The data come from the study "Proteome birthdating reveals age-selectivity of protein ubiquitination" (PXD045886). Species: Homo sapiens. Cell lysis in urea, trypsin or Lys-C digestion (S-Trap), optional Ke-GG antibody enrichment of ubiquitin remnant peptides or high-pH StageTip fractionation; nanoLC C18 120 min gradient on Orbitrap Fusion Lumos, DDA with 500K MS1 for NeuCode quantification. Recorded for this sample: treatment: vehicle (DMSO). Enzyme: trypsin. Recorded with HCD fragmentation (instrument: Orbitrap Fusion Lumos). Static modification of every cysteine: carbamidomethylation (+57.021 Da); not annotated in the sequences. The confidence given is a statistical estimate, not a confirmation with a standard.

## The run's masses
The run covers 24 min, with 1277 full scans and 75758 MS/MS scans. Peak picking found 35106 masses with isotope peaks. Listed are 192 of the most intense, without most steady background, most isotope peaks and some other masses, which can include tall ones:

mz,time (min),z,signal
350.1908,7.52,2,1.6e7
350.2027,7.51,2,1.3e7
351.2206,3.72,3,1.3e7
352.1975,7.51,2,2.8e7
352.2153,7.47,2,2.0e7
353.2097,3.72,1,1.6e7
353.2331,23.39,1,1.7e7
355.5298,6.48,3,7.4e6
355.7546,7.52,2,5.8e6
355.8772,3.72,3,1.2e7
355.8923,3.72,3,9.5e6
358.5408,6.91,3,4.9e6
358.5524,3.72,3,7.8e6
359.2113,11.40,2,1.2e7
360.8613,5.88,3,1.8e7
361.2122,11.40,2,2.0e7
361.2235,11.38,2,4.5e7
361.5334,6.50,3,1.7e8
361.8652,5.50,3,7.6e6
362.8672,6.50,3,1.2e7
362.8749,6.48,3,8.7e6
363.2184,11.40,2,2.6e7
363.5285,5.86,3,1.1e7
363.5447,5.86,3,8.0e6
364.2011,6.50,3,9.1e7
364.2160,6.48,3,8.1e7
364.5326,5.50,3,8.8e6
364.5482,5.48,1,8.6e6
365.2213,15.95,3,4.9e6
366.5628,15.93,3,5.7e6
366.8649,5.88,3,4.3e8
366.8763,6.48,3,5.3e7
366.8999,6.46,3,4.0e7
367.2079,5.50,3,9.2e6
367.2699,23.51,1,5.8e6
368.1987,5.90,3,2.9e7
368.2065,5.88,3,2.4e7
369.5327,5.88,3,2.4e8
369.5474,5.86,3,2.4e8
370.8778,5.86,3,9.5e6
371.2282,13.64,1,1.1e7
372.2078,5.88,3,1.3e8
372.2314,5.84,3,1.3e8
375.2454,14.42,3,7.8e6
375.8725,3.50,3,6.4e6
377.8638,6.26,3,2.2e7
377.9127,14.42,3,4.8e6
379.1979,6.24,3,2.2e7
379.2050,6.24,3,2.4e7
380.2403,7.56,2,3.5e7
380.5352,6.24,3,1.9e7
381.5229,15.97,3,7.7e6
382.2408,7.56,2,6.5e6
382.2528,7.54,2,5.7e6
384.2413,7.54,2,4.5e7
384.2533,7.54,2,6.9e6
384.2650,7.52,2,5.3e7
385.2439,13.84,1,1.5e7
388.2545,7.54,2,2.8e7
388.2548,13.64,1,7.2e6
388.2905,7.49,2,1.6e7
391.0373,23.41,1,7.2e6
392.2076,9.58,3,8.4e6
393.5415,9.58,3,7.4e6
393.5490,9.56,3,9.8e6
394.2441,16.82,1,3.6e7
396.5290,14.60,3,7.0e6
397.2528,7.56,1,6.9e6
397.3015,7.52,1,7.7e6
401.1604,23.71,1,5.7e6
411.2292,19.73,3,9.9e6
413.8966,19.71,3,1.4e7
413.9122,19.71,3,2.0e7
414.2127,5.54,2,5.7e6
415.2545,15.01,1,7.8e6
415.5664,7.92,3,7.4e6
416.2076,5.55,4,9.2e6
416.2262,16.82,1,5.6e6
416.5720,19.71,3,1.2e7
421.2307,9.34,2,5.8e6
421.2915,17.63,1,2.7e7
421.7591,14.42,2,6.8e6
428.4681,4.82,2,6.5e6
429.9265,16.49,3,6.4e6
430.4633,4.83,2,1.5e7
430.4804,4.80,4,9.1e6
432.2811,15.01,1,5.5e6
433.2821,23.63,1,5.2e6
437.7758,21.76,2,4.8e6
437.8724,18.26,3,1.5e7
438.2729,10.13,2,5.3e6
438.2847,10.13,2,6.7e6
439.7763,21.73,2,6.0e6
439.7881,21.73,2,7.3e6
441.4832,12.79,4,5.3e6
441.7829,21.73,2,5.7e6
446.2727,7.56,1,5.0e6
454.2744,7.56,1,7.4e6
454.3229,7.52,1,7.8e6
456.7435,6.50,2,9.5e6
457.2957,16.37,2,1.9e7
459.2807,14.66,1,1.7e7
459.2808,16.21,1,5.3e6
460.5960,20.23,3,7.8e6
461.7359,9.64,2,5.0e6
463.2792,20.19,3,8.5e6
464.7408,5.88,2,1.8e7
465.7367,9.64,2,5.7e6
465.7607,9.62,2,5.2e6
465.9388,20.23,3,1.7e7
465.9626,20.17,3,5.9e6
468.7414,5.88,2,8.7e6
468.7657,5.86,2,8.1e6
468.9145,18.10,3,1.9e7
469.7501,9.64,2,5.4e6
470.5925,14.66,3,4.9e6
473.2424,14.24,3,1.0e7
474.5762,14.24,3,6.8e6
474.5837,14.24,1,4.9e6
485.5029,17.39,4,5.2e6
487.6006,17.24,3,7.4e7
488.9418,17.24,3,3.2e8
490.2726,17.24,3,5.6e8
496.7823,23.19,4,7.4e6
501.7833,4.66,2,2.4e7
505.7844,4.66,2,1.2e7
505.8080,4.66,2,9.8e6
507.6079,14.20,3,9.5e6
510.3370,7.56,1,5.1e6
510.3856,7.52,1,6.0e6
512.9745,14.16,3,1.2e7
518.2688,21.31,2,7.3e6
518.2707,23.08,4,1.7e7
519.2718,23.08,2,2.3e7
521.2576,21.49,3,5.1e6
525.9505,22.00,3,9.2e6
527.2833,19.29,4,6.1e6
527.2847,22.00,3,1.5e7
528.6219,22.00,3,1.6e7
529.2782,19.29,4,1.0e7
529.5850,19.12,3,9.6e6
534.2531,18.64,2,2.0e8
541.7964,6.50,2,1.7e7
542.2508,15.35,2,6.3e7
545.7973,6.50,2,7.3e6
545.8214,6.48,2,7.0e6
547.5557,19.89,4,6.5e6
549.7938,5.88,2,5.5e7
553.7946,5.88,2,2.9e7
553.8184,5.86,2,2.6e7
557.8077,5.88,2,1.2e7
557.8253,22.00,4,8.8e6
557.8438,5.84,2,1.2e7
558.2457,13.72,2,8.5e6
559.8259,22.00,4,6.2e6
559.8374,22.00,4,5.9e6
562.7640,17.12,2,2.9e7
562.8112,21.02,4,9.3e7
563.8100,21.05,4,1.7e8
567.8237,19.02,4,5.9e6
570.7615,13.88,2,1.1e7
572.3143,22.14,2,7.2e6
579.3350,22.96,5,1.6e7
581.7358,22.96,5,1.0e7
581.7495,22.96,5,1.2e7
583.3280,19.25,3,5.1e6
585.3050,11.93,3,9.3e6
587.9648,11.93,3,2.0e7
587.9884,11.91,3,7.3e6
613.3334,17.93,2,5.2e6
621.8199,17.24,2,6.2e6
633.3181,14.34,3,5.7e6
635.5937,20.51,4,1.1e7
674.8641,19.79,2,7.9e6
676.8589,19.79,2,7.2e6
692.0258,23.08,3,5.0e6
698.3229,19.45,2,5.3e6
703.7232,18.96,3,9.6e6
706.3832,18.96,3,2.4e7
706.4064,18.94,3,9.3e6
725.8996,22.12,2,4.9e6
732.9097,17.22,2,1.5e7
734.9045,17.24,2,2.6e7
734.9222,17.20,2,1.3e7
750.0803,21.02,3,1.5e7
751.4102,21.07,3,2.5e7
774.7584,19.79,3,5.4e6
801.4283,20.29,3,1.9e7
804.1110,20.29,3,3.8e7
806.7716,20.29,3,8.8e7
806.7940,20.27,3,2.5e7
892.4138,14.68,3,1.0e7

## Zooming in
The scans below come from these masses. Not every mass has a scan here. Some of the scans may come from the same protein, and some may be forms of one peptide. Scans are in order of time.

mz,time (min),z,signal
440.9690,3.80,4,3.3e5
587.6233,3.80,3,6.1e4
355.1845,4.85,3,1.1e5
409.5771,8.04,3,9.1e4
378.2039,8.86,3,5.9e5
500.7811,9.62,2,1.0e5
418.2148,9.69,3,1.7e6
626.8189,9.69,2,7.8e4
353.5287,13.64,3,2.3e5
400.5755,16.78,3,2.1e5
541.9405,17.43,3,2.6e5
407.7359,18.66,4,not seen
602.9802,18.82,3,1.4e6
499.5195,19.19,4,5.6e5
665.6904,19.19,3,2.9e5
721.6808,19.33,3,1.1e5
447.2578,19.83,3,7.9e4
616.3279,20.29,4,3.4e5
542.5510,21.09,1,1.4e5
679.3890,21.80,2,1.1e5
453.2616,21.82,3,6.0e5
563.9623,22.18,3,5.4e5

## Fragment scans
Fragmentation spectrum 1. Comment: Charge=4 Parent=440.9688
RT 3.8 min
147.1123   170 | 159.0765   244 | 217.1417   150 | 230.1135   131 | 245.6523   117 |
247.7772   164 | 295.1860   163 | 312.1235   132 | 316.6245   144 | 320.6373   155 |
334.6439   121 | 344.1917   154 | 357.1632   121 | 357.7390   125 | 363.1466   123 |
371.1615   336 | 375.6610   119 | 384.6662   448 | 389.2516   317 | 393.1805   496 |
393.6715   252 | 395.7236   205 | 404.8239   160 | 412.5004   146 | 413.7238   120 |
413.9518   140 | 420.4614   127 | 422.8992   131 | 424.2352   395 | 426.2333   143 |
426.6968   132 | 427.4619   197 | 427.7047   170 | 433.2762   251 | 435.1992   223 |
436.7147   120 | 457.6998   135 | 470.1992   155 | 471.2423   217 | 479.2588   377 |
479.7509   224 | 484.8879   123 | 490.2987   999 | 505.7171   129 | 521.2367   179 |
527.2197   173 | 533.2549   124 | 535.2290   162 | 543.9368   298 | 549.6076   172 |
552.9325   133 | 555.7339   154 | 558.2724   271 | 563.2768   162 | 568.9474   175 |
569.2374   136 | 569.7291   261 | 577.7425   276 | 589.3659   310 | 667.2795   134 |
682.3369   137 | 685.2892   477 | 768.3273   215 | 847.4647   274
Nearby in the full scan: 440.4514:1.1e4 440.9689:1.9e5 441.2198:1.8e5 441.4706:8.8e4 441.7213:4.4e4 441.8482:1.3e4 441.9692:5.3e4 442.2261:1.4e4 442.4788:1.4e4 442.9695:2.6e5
Shortlist:
1. ASSHSSQTQGGGSVTK[+114.0429]K (0.95)
Source protein: Prelamin-A/C (LMNA, P02545)
Annotation: 147.1123 (y1) | 159.0765 (b2) | 230.1135 (internal QT) | 245.6523 (y3++) | 295.1860 (y4++) | 344.1917 (internal TK[+114.0429]) | 384.6662 (b8-H2O++) | 389.2516 (y2) | 393.6715 (b8++) | 395.7236 (y7++) | 424.2352 (y8++) | 436.7147 (precursor-NH3++++) | 457.6998 (b9++) | 470.1992 (b5) | 479.2588 (y9-H2O++) | 479.7509 (y9-NH3++) | 490.2987 (y3) | 505.7171 (b11-H2O++) | 577.7425 (b13-H2O++) | 589.3659 (y4) | 667.2795 (b7-H2O) | 685.2892 (b7) | 768.3273 (b8-H2O) | 847.4647 (y8)

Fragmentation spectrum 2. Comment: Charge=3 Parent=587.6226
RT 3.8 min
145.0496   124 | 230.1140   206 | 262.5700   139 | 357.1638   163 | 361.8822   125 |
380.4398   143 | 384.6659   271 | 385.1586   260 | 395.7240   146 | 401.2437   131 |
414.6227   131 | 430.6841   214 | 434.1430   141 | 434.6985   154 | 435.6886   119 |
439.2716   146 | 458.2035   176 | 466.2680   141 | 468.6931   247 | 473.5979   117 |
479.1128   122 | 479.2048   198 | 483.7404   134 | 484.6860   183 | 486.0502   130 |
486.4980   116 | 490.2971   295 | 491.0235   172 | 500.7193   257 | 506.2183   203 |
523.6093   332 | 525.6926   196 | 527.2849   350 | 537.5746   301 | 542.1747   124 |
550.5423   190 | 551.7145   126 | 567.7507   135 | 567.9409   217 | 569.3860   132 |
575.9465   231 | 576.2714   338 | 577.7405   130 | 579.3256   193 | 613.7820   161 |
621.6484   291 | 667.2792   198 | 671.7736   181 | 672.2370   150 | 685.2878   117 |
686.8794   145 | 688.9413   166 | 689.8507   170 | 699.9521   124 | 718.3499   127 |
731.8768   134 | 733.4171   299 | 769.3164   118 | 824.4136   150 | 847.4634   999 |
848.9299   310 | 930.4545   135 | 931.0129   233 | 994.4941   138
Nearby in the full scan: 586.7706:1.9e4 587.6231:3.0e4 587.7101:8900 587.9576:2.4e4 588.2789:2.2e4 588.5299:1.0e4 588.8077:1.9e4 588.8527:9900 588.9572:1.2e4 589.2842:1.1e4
The same neutral mass as scan 1, at another charge and at about the same time. A modification may sit on another residue here, which would move the fragments between the two sites. Shared peaks include scan 1's b7, y3, y7++ and y8.
Shortlist:
1. ASSHSSQTQGGGSVTKK[+114.0429] (0.65)
2. ASSHSSQTQGGGSVTK[+114.0429]K (0.25)
Localization is not certain.
Source protein: Prelamin-A/C (LMNA, P02545)
Annotation (first sequence): 384.6659 (b8-H2O++) | 385.1586 (b8-NH3++) | 395.7240 (y7++) | 490.2971 (y3) | 577.7405 (b13-H2O++) | 667.2792 (b7-H2O) | 685.2878 (b7) | 689.8507 (y13++) | 733.4171 (y6) | 769.3164 (b8-NH3) | 847.4634 (y8)

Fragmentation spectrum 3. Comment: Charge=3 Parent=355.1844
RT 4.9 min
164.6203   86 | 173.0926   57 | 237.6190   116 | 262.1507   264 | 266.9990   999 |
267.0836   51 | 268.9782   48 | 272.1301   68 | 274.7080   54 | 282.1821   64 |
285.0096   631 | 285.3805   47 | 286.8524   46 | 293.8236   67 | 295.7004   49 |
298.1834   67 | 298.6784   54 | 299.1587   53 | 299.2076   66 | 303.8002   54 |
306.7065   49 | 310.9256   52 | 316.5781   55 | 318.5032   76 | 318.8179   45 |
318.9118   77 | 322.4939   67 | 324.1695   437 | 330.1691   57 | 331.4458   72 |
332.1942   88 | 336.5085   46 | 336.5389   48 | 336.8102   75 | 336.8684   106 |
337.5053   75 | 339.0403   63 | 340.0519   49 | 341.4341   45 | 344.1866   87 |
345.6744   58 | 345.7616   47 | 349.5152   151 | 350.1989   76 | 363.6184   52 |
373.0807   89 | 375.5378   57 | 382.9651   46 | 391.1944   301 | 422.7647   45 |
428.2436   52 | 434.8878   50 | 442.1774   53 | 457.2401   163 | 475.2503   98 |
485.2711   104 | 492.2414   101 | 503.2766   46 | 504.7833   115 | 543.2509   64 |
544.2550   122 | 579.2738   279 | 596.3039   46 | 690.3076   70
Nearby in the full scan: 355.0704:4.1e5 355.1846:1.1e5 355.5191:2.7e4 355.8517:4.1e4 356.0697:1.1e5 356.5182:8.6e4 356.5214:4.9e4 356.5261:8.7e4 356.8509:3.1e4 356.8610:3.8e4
Shortlist:
1. K[+114.0429]LESTESR (0.98)
Source protein: Prelamin-A/C (LMNA, P02545)
Annotation: 237.6190 (y4-H2O++) | 262.1507 (y2) | 391.1944 (y3) | 485.2711 (b3) | 492.2414 (y4) | 579.2738 (y5) | 690.3076 (y6-H2O)

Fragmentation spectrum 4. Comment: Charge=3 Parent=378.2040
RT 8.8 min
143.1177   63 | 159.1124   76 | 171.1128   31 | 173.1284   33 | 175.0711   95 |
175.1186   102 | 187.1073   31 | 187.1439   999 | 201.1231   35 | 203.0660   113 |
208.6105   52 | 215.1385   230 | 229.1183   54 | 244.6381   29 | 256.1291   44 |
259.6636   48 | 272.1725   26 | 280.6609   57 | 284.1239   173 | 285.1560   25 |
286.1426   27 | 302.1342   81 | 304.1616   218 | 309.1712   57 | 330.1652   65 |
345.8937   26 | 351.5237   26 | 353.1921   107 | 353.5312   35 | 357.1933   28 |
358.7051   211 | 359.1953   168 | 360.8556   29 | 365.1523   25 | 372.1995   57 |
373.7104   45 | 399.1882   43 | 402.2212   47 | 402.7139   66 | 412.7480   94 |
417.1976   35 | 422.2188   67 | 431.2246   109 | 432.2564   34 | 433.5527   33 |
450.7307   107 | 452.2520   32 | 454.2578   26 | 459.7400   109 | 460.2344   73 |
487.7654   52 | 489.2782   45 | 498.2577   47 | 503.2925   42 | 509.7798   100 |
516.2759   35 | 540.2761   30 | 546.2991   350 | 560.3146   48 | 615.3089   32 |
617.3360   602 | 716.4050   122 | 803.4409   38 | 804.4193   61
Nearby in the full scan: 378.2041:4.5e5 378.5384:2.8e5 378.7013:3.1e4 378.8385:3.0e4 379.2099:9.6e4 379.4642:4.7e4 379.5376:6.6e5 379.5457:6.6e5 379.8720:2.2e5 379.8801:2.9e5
Shortlist:
1. TLDSVAK[+114.0429]ER (0.99)
Source protein: Prelamin-A/C (LMNA, P02545)
Annotation: 143.1177 (internal VA-CO) | 159.1124 (internal SV-CO) | 171.1128 (internal VA) | 175.0711 (internal DS-CO) | 175.1186 (y1) | 187.1073 (internal SV) | 187.1439 (a2) | 201.1231 (internal LD-CO) | 203.0660 (internal DS) | 215.1385 (b2) | 229.1183 (internal LD) | 284.1239 (internal DSV-H2O) | 302.1342 (internal DSV) | 304.1616 (y2) | 309.1712 (y4++) | 330.1652 (b3) | 358.7051 (y5++) | 372.1995 (precursor-H2O+++) | 399.1882 (b4-H2O) | 402.2212 (y6++) | 417.1976 (b4) | 450.7307 (y7-H2O++) | 459.7400 (y7++) | 498.2577 (b5-H2O) | 546.2991 (y3) | 617.3360 (y4) | 716.4050 (y5) | 803.4409 (y6)

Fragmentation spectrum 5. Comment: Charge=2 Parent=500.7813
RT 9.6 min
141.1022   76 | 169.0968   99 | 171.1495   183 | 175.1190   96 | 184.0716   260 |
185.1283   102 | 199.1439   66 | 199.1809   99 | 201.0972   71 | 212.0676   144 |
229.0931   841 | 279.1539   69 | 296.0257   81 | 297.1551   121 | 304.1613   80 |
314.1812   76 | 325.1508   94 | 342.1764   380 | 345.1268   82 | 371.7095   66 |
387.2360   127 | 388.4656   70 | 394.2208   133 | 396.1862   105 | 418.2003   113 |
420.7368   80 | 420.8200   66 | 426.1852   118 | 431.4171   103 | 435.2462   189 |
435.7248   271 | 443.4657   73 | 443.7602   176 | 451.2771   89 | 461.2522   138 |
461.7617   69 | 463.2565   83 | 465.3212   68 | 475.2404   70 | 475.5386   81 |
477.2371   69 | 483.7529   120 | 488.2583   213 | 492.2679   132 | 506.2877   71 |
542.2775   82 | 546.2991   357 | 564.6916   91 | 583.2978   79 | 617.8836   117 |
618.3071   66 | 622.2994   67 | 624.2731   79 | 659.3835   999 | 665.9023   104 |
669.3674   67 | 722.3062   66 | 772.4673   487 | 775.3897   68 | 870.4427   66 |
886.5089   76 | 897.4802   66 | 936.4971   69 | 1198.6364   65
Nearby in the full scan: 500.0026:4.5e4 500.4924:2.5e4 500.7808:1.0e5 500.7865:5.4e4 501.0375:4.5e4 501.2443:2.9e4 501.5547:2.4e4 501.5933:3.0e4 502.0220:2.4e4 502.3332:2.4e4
Shortlist:
1. NNILK[+114.0429]ER (0.99)
Source protein: Matrix remodeling-associated protein 8 (MXRA8, Q9BRK3)
Annotation: 175.1190 (y1) | 201.0972 (a2) | 212.0676 (b2-NH3) | 229.0931 (b2) | 304.1613 (y2) | 314.1812 (a3) | 325.1508 (b3-NH3) | 342.1764 (b3) | 435.2462 (y6-NH3++) | 443.7602 (y6++) | 492.2679 (precursor-NH3++) | 546.2991 (y3) | 659.3835 (y4) | 772.4673 (y5) | 886.5089 (y6)

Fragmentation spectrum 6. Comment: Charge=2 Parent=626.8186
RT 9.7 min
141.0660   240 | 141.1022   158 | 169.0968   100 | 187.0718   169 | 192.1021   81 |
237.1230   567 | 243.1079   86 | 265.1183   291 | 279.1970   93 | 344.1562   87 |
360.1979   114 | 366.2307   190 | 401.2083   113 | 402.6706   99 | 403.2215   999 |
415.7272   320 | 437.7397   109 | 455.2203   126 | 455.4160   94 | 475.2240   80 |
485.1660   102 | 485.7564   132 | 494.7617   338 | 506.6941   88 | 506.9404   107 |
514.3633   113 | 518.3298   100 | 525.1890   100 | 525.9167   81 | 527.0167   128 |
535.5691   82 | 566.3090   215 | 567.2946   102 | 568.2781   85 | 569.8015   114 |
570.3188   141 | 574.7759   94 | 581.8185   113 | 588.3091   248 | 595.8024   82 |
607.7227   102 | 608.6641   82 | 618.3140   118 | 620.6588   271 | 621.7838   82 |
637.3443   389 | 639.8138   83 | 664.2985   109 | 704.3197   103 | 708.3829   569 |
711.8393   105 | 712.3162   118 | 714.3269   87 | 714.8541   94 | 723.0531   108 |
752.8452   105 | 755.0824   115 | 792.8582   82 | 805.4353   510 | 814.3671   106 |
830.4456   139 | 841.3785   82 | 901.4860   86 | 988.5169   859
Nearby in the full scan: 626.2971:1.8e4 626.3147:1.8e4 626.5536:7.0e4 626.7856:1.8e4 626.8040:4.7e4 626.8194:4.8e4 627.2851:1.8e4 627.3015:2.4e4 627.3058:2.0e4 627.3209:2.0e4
Shortlist:
1. TYSAK[+114.0429]LDNAR (0.99)
Source protein: Prelamin-A/C (LMNA, P02545)
Annotation: 237.1230 (a2) | 265.1183 (b2) | 360.1979 (y3) | 415.7272 (y6++) | 475.2240 (y4) | 485.7564 (y8-H2O++) | 494.7617 (y8++) | 588.3091 (y5) | 830.4456 (y6) | 901.4860 (y7) | 988.5169 (y8)

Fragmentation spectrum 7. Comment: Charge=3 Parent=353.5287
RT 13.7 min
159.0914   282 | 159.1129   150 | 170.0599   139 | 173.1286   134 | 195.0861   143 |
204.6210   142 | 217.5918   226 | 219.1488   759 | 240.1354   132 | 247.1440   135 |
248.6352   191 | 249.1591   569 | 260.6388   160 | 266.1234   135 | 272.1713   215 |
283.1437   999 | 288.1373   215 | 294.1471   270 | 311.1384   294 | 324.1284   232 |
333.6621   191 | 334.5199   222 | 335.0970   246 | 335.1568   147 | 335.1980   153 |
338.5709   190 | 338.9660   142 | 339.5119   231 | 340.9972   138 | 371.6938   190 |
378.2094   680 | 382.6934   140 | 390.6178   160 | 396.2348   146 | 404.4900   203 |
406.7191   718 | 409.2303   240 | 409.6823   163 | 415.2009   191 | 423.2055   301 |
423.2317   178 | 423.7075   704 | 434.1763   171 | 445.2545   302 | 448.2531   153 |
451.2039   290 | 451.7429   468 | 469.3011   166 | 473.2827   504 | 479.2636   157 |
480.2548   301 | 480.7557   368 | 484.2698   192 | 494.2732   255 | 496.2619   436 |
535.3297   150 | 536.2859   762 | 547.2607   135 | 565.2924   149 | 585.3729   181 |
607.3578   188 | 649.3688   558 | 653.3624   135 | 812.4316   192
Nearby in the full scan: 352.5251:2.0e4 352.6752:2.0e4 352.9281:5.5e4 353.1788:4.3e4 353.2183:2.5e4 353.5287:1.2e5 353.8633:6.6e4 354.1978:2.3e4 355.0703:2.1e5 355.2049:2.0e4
Shortlist:
1. VFYLK[+114.0429]M[+15.9949]K (0.90)
2. VFYLKM[+15.9949]K[+114.0429] (0.10)
Localization is not certain.
Source protein: 14-3-3 protein beta/alpha (YWHAB, P31946) (or a close relative)
Annotation (first sequence): 219.1488 (a2) | 247.1440 (b2) | 294.1471 (y2) | 406.7191 (y5++) | 448.2531 (y6-CH4SO++) | 480.2548 (y6++) | 536.2859 (y3) | 585.3729 (y4-CH4SO) | 649.3688 (y4) | 812.4316 (y5)

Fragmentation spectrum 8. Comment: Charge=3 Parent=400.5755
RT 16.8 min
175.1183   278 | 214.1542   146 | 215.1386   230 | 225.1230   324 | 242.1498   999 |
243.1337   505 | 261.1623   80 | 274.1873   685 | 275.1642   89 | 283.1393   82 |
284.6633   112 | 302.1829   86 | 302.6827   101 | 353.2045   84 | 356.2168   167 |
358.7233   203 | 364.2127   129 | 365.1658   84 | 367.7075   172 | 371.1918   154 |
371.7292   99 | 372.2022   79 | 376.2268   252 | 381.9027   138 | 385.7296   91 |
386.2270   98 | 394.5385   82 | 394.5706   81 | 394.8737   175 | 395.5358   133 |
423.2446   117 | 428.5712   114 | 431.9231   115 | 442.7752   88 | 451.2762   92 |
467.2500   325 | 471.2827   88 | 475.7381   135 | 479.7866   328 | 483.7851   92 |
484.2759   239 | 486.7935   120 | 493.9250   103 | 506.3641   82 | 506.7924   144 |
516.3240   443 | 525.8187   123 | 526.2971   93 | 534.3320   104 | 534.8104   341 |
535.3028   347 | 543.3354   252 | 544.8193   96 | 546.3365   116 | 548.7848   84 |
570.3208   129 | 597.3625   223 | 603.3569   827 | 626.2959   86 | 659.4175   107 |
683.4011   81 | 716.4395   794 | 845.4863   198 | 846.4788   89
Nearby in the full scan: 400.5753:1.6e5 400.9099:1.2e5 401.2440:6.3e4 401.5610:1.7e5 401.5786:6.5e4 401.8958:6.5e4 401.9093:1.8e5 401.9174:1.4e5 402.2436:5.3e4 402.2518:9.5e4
Shortlist:
1. LQLELSK[+114.0429]VR (0.99)
Source protein: Prelamin-A/C (LMNA, P02545)
Annotation: 175.1183 (y1) | 214.1542 (a2) | 215.1386 (internal LE-CO) | 225.1230 (b2-NH3) | 242.1498 (b2) | 243.1337 (internal LE) | 274.1873 (y2) | 302.1829 (y4++) | 356.2168 (internal LEL) | 358.7233 (y5++) | 371.1918 (internal QLE) | 394.5706 (precursor-H2O+++) | 423.2446 (y6++) | 467.2500 (b4-NH3) | 479.7866 (y7++) | 484.2759 (b4) | 516.3240 (y3) | 534.8104 (y8-H2O++) | 535.3028 (y8-NH3++) | 597.3625 (b5) | 603.3569 (y4) | 716.4395 (y5) | 845.4863 (y6)

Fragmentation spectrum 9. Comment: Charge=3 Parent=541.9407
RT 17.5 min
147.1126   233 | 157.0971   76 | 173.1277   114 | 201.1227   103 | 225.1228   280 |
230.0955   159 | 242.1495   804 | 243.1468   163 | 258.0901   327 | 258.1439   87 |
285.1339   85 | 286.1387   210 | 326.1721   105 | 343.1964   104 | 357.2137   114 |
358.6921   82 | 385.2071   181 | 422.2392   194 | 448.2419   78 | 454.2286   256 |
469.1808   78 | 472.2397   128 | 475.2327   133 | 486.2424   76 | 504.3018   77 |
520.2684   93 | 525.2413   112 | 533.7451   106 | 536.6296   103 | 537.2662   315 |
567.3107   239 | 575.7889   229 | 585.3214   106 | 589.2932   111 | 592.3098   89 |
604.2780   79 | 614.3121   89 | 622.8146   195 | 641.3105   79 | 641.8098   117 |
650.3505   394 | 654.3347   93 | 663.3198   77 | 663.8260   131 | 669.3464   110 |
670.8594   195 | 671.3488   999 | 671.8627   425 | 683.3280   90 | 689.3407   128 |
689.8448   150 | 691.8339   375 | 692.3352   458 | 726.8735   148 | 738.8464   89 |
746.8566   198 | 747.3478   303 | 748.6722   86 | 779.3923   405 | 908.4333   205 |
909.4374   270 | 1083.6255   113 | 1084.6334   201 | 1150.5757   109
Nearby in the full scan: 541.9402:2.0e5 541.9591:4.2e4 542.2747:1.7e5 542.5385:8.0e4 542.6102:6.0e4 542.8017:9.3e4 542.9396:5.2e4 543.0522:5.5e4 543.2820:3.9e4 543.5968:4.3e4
Shortlist:
1. LQTMK[+114.0429]EELDFQK (0.99)
Source protein: Prelamin-A/C (LMNA, P02545)
Annotation: 147.1126 (y1) | 225.1228 (b2-NH3) | 242.1495 (b2) | 258.1439 (y2-NH3) | 326.1721 (b3-NH3) | 343.1964 (b3) | 358.6921 (b5++) | 422.2392 (y3) | 475.2327 (internal TMK[+114.0429]) | 537.2662 (y4) | 575.7889 (y8++) | 604.2780 (internal TMK[+114.0429]E) | 614.3121 (internal K[+114.0429]EEL) | 641.3105 (y9++) | 641.8098 (y9++ 13C) | 650.3505 (y5) | 691.8339 (y10++) | 692.3352 (y10++ 13C) | 746.8566 (y11-H2O++) | 747.3478 (y11-NH3++) | 779.3923 (y6) | 908.4333 (y7) | 1150.5757 (y8)

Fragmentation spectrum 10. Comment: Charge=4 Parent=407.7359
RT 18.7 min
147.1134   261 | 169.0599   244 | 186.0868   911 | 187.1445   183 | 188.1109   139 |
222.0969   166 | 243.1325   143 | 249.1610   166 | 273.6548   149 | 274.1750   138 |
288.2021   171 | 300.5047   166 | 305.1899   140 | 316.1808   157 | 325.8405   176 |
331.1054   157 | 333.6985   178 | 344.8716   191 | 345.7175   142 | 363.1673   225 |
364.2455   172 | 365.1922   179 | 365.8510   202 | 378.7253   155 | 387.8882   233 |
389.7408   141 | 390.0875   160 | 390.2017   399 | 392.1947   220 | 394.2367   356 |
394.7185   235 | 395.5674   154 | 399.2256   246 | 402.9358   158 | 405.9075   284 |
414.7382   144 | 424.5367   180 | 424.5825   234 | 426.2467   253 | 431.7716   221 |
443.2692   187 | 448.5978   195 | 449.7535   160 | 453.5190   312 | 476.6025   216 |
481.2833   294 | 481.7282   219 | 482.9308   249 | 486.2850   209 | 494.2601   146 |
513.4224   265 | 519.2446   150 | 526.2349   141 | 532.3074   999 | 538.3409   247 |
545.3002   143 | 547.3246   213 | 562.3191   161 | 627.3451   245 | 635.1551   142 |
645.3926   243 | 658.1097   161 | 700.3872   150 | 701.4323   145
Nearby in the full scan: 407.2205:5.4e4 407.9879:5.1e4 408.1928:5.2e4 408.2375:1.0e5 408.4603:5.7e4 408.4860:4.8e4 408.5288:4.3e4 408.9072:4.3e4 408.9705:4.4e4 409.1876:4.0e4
Shortlist:
1. GQVAK[+114.0429]LEAALGEAKK at M+1 (0.60)
Source protein: Prelamin-A/C (LMNA, P02545), if the peptide is right
Annotation: 147.1134 (y1) | 169.0599 (b2-NH3) | 186.0868 (b2) | 394.2367 (y8++) | 424.5825 (y11+++) | 449.7535 (y9-H2O++) | 481.2833 (y13+++) | 532.3074 (y5) | 645.3926 (y6)

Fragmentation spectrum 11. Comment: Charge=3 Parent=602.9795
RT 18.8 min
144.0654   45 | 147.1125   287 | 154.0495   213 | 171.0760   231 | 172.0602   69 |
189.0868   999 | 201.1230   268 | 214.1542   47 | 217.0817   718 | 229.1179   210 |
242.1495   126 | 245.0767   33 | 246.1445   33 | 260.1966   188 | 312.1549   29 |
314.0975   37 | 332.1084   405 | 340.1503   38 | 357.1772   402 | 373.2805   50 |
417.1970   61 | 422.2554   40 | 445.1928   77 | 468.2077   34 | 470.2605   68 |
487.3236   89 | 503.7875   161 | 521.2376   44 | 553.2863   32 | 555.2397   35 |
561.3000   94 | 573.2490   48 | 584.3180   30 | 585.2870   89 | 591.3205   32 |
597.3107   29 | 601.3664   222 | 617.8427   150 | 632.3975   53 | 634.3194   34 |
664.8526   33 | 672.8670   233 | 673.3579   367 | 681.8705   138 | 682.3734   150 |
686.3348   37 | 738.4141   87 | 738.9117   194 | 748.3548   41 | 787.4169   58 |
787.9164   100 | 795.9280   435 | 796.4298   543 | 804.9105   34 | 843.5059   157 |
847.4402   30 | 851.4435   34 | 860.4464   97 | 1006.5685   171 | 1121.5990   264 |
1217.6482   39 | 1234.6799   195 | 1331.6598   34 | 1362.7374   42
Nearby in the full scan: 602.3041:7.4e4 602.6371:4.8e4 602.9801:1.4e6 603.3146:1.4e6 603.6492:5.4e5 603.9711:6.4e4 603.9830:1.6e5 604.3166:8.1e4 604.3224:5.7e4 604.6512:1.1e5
Shortlist:
1. SEDIQLDYK[+114.0429]NNILK (0.99)
Source protein: Matrix remodeling-associated protein 8 (MXRA8, Q9BRK3)
Annotation: 147.1125 (y1) | 189.0868 (a2) | 201.1230 (internal DI-CO) | 214.1542 (internal IQ-CO) | 217.0817 (b2) | 229.1179 (internal DI) | 242.1495 (internal IQ) | 245.0767 (internal ED) | 260.1966 (y2) | 314.0975 (b3-H2O) | 332.1084 (b3) | 357.1772 (internal DIQ) | 373.2805 (y3) | 417.1970 (a4) | 422.2554 (y6++) | 445.1928 (b4) | 470.2605 (internal DIQL) | 487.3236 (y4) | 503.7875 (y7++) | 521.2376 (internal DYK[+114.0429]) | 555.2397 (b5-H2O) | 561.3000 (y8++) | 573.2490 (b5) | 584.3180 (internal K[+114.0429]NNI) | 601.3664 (y5) | 617.8427 (y9++) | 634.3194 (internal LDYK[+114.0429]) | 672.8670 (y10-H2O++) | 673.3579 (y10-NH3++) | 681.8705 (y10++) | 682.3734 (y10++ 13C) | 686.3348 (b6) | 738.4141 (y11++) | 787.4169 (y12-NH3++) | 787.9164 (y12-NH3++ 13C) | 795.9280 (y12++) | 796.4298 (y12++ 13C) | 843.5059 (y6) | 851.4435 (y13-H2O++) | 860.4464 (y13++) | 1006.5685 (y7) | 1121.5990 (y8) | 1217.6482 (y9-NH3) | 1234.6799 (y9) | 1362.7374 (y10)

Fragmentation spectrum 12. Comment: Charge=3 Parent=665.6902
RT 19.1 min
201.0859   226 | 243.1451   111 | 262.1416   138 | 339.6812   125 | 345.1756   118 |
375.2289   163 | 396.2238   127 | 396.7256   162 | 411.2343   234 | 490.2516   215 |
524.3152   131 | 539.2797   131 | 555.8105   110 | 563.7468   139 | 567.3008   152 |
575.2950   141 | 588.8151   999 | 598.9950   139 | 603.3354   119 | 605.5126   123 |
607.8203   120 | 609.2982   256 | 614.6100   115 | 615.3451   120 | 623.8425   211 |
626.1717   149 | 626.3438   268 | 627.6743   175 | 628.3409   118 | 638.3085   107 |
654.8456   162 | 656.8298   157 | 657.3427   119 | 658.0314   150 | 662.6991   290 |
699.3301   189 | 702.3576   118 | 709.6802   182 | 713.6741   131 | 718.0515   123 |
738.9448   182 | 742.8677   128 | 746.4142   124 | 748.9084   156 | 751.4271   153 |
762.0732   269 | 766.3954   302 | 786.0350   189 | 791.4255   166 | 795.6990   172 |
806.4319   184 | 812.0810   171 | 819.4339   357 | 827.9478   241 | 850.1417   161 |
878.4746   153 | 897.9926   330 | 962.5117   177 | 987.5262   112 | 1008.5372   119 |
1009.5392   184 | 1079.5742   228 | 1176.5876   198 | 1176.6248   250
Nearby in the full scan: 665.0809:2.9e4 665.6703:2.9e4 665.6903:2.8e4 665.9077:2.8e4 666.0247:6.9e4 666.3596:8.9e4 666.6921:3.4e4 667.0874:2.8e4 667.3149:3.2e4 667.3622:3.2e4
Shortlist:
1. AELAHSPLPAK[+114.0429]YIDLDK (0.99)
Source protein: Matrix remodeling-associated protein 8 (MXRA8, Q9BRK3)
Annotation: 201.0859 (b2) | 262.1416 (y2) | 375.2289 (y3) | 411.2343 (internal PAK[+114.0429]) | 490.2516 (y4) | 588.8151 (y9++) | 598.9950 (y15+++) | 603.3354 (y5) | 609.2982 (b6) | 766.3954 (y6) | 819.4339 (b8) | 897.9926 (y15++) | 962.5117 (y16++) | 987.5262 (b10) | 1008.5372 (y7) | 1079.5742 (y8) | 1176.6248 (y9)

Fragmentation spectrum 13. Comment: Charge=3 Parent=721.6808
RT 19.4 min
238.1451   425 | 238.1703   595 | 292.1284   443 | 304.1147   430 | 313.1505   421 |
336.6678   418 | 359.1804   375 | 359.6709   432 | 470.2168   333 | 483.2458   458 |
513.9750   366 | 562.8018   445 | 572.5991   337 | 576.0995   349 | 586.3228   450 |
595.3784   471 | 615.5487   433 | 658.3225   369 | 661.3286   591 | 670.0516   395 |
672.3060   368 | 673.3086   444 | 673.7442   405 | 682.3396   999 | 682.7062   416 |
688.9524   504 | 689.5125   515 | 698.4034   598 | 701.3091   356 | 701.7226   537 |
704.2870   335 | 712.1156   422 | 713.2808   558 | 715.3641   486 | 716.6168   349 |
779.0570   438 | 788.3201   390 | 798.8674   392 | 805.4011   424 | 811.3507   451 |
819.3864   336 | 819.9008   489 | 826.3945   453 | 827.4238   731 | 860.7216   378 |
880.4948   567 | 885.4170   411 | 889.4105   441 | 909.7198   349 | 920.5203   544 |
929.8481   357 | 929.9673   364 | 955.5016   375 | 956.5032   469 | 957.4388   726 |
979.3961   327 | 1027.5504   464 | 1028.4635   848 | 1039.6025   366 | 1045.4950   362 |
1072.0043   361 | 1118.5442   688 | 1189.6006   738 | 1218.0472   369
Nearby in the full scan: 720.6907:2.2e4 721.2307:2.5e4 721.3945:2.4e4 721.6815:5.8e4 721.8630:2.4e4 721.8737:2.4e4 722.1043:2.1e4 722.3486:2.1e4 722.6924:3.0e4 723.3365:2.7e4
Shortlist:
1. QTTVSNSQQAYQEAFEISK[+4.0251] (0.60)
Source protein: 14-3-3 protein beta/alpha (YWHAB, P31946), if the peptide is right
Annotation: 238.1703 (y2) | 313.1505 (b3-H2O) | 698.4034 (y6) | 701.3091 (b7-NH3) | 955.5016 (y8) | 957.4388 (b9-NH3) | 1028.4635 (b10-NH3) | 1045.4950 (b10) | 1189.6006 (y10)

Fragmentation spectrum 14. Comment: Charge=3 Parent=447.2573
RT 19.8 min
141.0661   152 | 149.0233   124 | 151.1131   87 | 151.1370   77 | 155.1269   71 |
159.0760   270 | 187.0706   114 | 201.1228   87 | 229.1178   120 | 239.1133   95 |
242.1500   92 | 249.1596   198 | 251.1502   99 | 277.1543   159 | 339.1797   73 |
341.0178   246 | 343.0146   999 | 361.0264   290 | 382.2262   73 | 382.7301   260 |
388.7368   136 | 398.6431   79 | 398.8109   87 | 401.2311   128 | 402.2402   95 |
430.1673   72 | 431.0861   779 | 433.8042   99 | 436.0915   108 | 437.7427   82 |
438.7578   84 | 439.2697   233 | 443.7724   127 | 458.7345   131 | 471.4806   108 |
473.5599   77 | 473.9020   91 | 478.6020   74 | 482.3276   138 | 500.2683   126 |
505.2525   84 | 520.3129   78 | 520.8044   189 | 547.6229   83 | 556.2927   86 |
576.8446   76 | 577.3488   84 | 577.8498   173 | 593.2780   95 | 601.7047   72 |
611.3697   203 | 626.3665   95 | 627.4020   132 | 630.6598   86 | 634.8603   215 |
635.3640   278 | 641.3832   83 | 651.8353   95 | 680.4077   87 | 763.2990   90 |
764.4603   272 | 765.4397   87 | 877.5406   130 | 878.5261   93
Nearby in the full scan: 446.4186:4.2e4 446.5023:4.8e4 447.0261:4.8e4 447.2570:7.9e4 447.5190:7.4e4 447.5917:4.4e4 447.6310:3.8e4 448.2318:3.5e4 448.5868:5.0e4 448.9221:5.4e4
Shortlist:
1. ADLYIHVTYIK[+4.0251] (0.99)
Source protein: Golgi-resident adenosine 3',5'-bisphosphate 3'-phosphatase (BPNT2, Q9NX62)
Annotation: 151.1370 (y1) | 159.0760 (a2) | 187.0706 (b2) | 382.7301 (y6++) | 439.2697 (y7++) | 520.8044 (y8++) | 577.3488 (y9++) | 627.4020 (y5) | 634.8603 (y10++) | 635.3640 (y10++ 13C) | 764.4603 (y6) | 877.5406 (y7)

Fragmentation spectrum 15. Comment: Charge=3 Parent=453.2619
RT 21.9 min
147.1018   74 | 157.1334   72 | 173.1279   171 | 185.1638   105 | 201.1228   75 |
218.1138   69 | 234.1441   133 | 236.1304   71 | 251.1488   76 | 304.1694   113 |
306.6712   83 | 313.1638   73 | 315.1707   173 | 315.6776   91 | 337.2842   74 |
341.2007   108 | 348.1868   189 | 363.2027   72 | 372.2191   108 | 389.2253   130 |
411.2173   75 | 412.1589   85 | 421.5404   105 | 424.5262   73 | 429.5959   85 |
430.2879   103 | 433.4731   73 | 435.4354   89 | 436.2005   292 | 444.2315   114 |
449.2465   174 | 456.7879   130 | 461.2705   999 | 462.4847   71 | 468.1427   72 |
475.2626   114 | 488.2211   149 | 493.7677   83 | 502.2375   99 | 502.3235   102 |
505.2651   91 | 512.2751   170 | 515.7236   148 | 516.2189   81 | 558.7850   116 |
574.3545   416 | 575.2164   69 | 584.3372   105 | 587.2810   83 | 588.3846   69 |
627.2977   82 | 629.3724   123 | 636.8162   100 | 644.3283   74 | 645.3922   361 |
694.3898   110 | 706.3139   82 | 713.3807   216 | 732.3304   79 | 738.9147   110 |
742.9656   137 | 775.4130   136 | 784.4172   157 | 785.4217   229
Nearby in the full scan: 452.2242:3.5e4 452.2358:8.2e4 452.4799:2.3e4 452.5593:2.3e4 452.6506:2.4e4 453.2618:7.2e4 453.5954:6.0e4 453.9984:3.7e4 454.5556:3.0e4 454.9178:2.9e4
Shortlist:
1. LK[+114.0429]DLEALLNSK (0.99)
Source protein: Prelamin-A/C (LMNA, P02545)
Annotation: 234.1441 (y2) | 236.1304 (b3++) | 348.1868 (y3) | 461.2705 (y4) | 574.3545 (y5) | 584.3372 (b4) | 645.3922 (y6) | 713.3807 (b5) | 784.4172 (b6)

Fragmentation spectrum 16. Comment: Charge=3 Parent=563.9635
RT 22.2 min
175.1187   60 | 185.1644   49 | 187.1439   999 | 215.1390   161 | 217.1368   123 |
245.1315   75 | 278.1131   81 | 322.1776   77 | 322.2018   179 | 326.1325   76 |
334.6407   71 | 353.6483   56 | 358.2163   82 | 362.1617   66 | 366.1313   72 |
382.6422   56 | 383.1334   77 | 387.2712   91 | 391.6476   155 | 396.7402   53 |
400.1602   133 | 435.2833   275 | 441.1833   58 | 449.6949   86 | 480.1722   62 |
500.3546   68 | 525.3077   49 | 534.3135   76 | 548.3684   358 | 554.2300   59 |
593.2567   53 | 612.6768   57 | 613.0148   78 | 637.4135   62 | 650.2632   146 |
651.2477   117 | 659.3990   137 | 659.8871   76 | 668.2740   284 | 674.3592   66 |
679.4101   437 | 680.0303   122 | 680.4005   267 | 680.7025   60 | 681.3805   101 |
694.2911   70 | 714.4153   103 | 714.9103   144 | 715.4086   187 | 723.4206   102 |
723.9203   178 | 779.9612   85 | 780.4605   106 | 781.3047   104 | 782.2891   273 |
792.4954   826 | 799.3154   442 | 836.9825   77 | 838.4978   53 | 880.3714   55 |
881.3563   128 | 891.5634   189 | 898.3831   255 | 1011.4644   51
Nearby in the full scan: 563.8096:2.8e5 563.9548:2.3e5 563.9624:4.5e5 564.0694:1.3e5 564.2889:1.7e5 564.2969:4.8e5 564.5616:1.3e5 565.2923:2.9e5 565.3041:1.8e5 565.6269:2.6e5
Shortlist:
1. QHSNSNMVIMLIGNK[+4.0251] (0.99)
Source protein: Ras-related protein Rab-2A (RAB2A, P61019)
Annotation: 217.1368 (internal IM-CO) | 245.1315 (internal IM) | 322.2018 (y3) | 334.6407 (b6++) | 358.2163 (internal IML) | 391.6476 (b7-NH3++) | 400.1602 (b7++) | 435.2833 (y4) | 441.1833 (b8-NH3++) | 449.6949 (b8++) | 548.3684 (y5) | 554.2300 (b5) | 650.2632 (b6-H2O) | 651.2477 (b6-NH3) | 668.2740 (b6) | 679.4101 (y6) | 781.3047 (b7-H2O) | 782.2891 (b7-NH3) | 792.4954 (y7) | 799.3154 (b7) | 880.3714 (b8-H2O) | 881.3563 (b8-NH3) | 891.5634 (y8) | 898.3831 (b8) | 1011.4644 (b9)

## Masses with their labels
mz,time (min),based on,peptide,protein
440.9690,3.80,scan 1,ASSHSSQTQGGGSVTK[+114.0429]K,LMNA
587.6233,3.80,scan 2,ASSHSSQTQGGGSVTKK[+114.0429] (site uncertain),LMNA
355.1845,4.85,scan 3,K[+114.0429]LESTESR,LMNA
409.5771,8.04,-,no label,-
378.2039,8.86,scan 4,TLDSVAK[+114.0429]ER,LMNA
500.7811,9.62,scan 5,NNILK[+114.0429]ER,MXRA8
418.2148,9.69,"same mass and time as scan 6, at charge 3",TYSAK[+114.0429]LDNAR,LMNA
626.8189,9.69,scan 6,TYSAK[+114.0429]LDNAR,LMNA
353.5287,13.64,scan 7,VFYLK[+114.0429]M[+15.9949]K (site uncertain),YWHAB (or a close relative)
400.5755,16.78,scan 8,LQLELSK[+114.0429]VR,LMNA
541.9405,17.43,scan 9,LQTMK[+114.0429]EELDFQK,LMNA
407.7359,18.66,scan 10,GQVAK[+114.0429]LEAALGEAKK at M+1 (uncertain),"LMNA, if the peptide is right"
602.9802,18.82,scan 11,SEDIQLDYK[+114.0429]NNILK,MXRA8
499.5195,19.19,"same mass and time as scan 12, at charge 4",AELAHSPLPAK[+114.0429]YIDLDK,MXRA8
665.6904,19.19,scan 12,AELAHSPLPAK[+114.0429]YIDLDK,MXRA8
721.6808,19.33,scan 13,QTTVSNSQQAYQEAFEISK[+4.0251] (uncertain),"YWHAB, if the peptide is right"
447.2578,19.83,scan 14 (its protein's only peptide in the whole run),ADLYIHVTYIK[+4.0251],BPNT2 (rests on one peptide)
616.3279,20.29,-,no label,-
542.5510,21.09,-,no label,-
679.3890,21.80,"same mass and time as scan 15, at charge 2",LK[+114.0429]DLEALLNSK,LMNA
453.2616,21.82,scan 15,LK[+114.0429]DLEALLNSK,LMNA
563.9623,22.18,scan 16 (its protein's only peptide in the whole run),QHSNSNMVIMLIGNK[+4.0251],RAB2A (rests on one peptide)

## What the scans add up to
- Scans 1, 2, 3, 4, 6, 8, 9 and 15: 7 peptides of Prelamin-A/C (LMNA, P02545). These scans cover residues 91-99, 102-110, 134-144, 197-208, 266-275, 402-418 and 420-427 of its 664 residues. Scan 10 may belong here too.
- Scans 5, 11 and 12: 3 peptides of Matrix remodeling-associated protein 8 (MXRA8, Q9BRK3). These scans cover residues 402-434 of its 442 residues.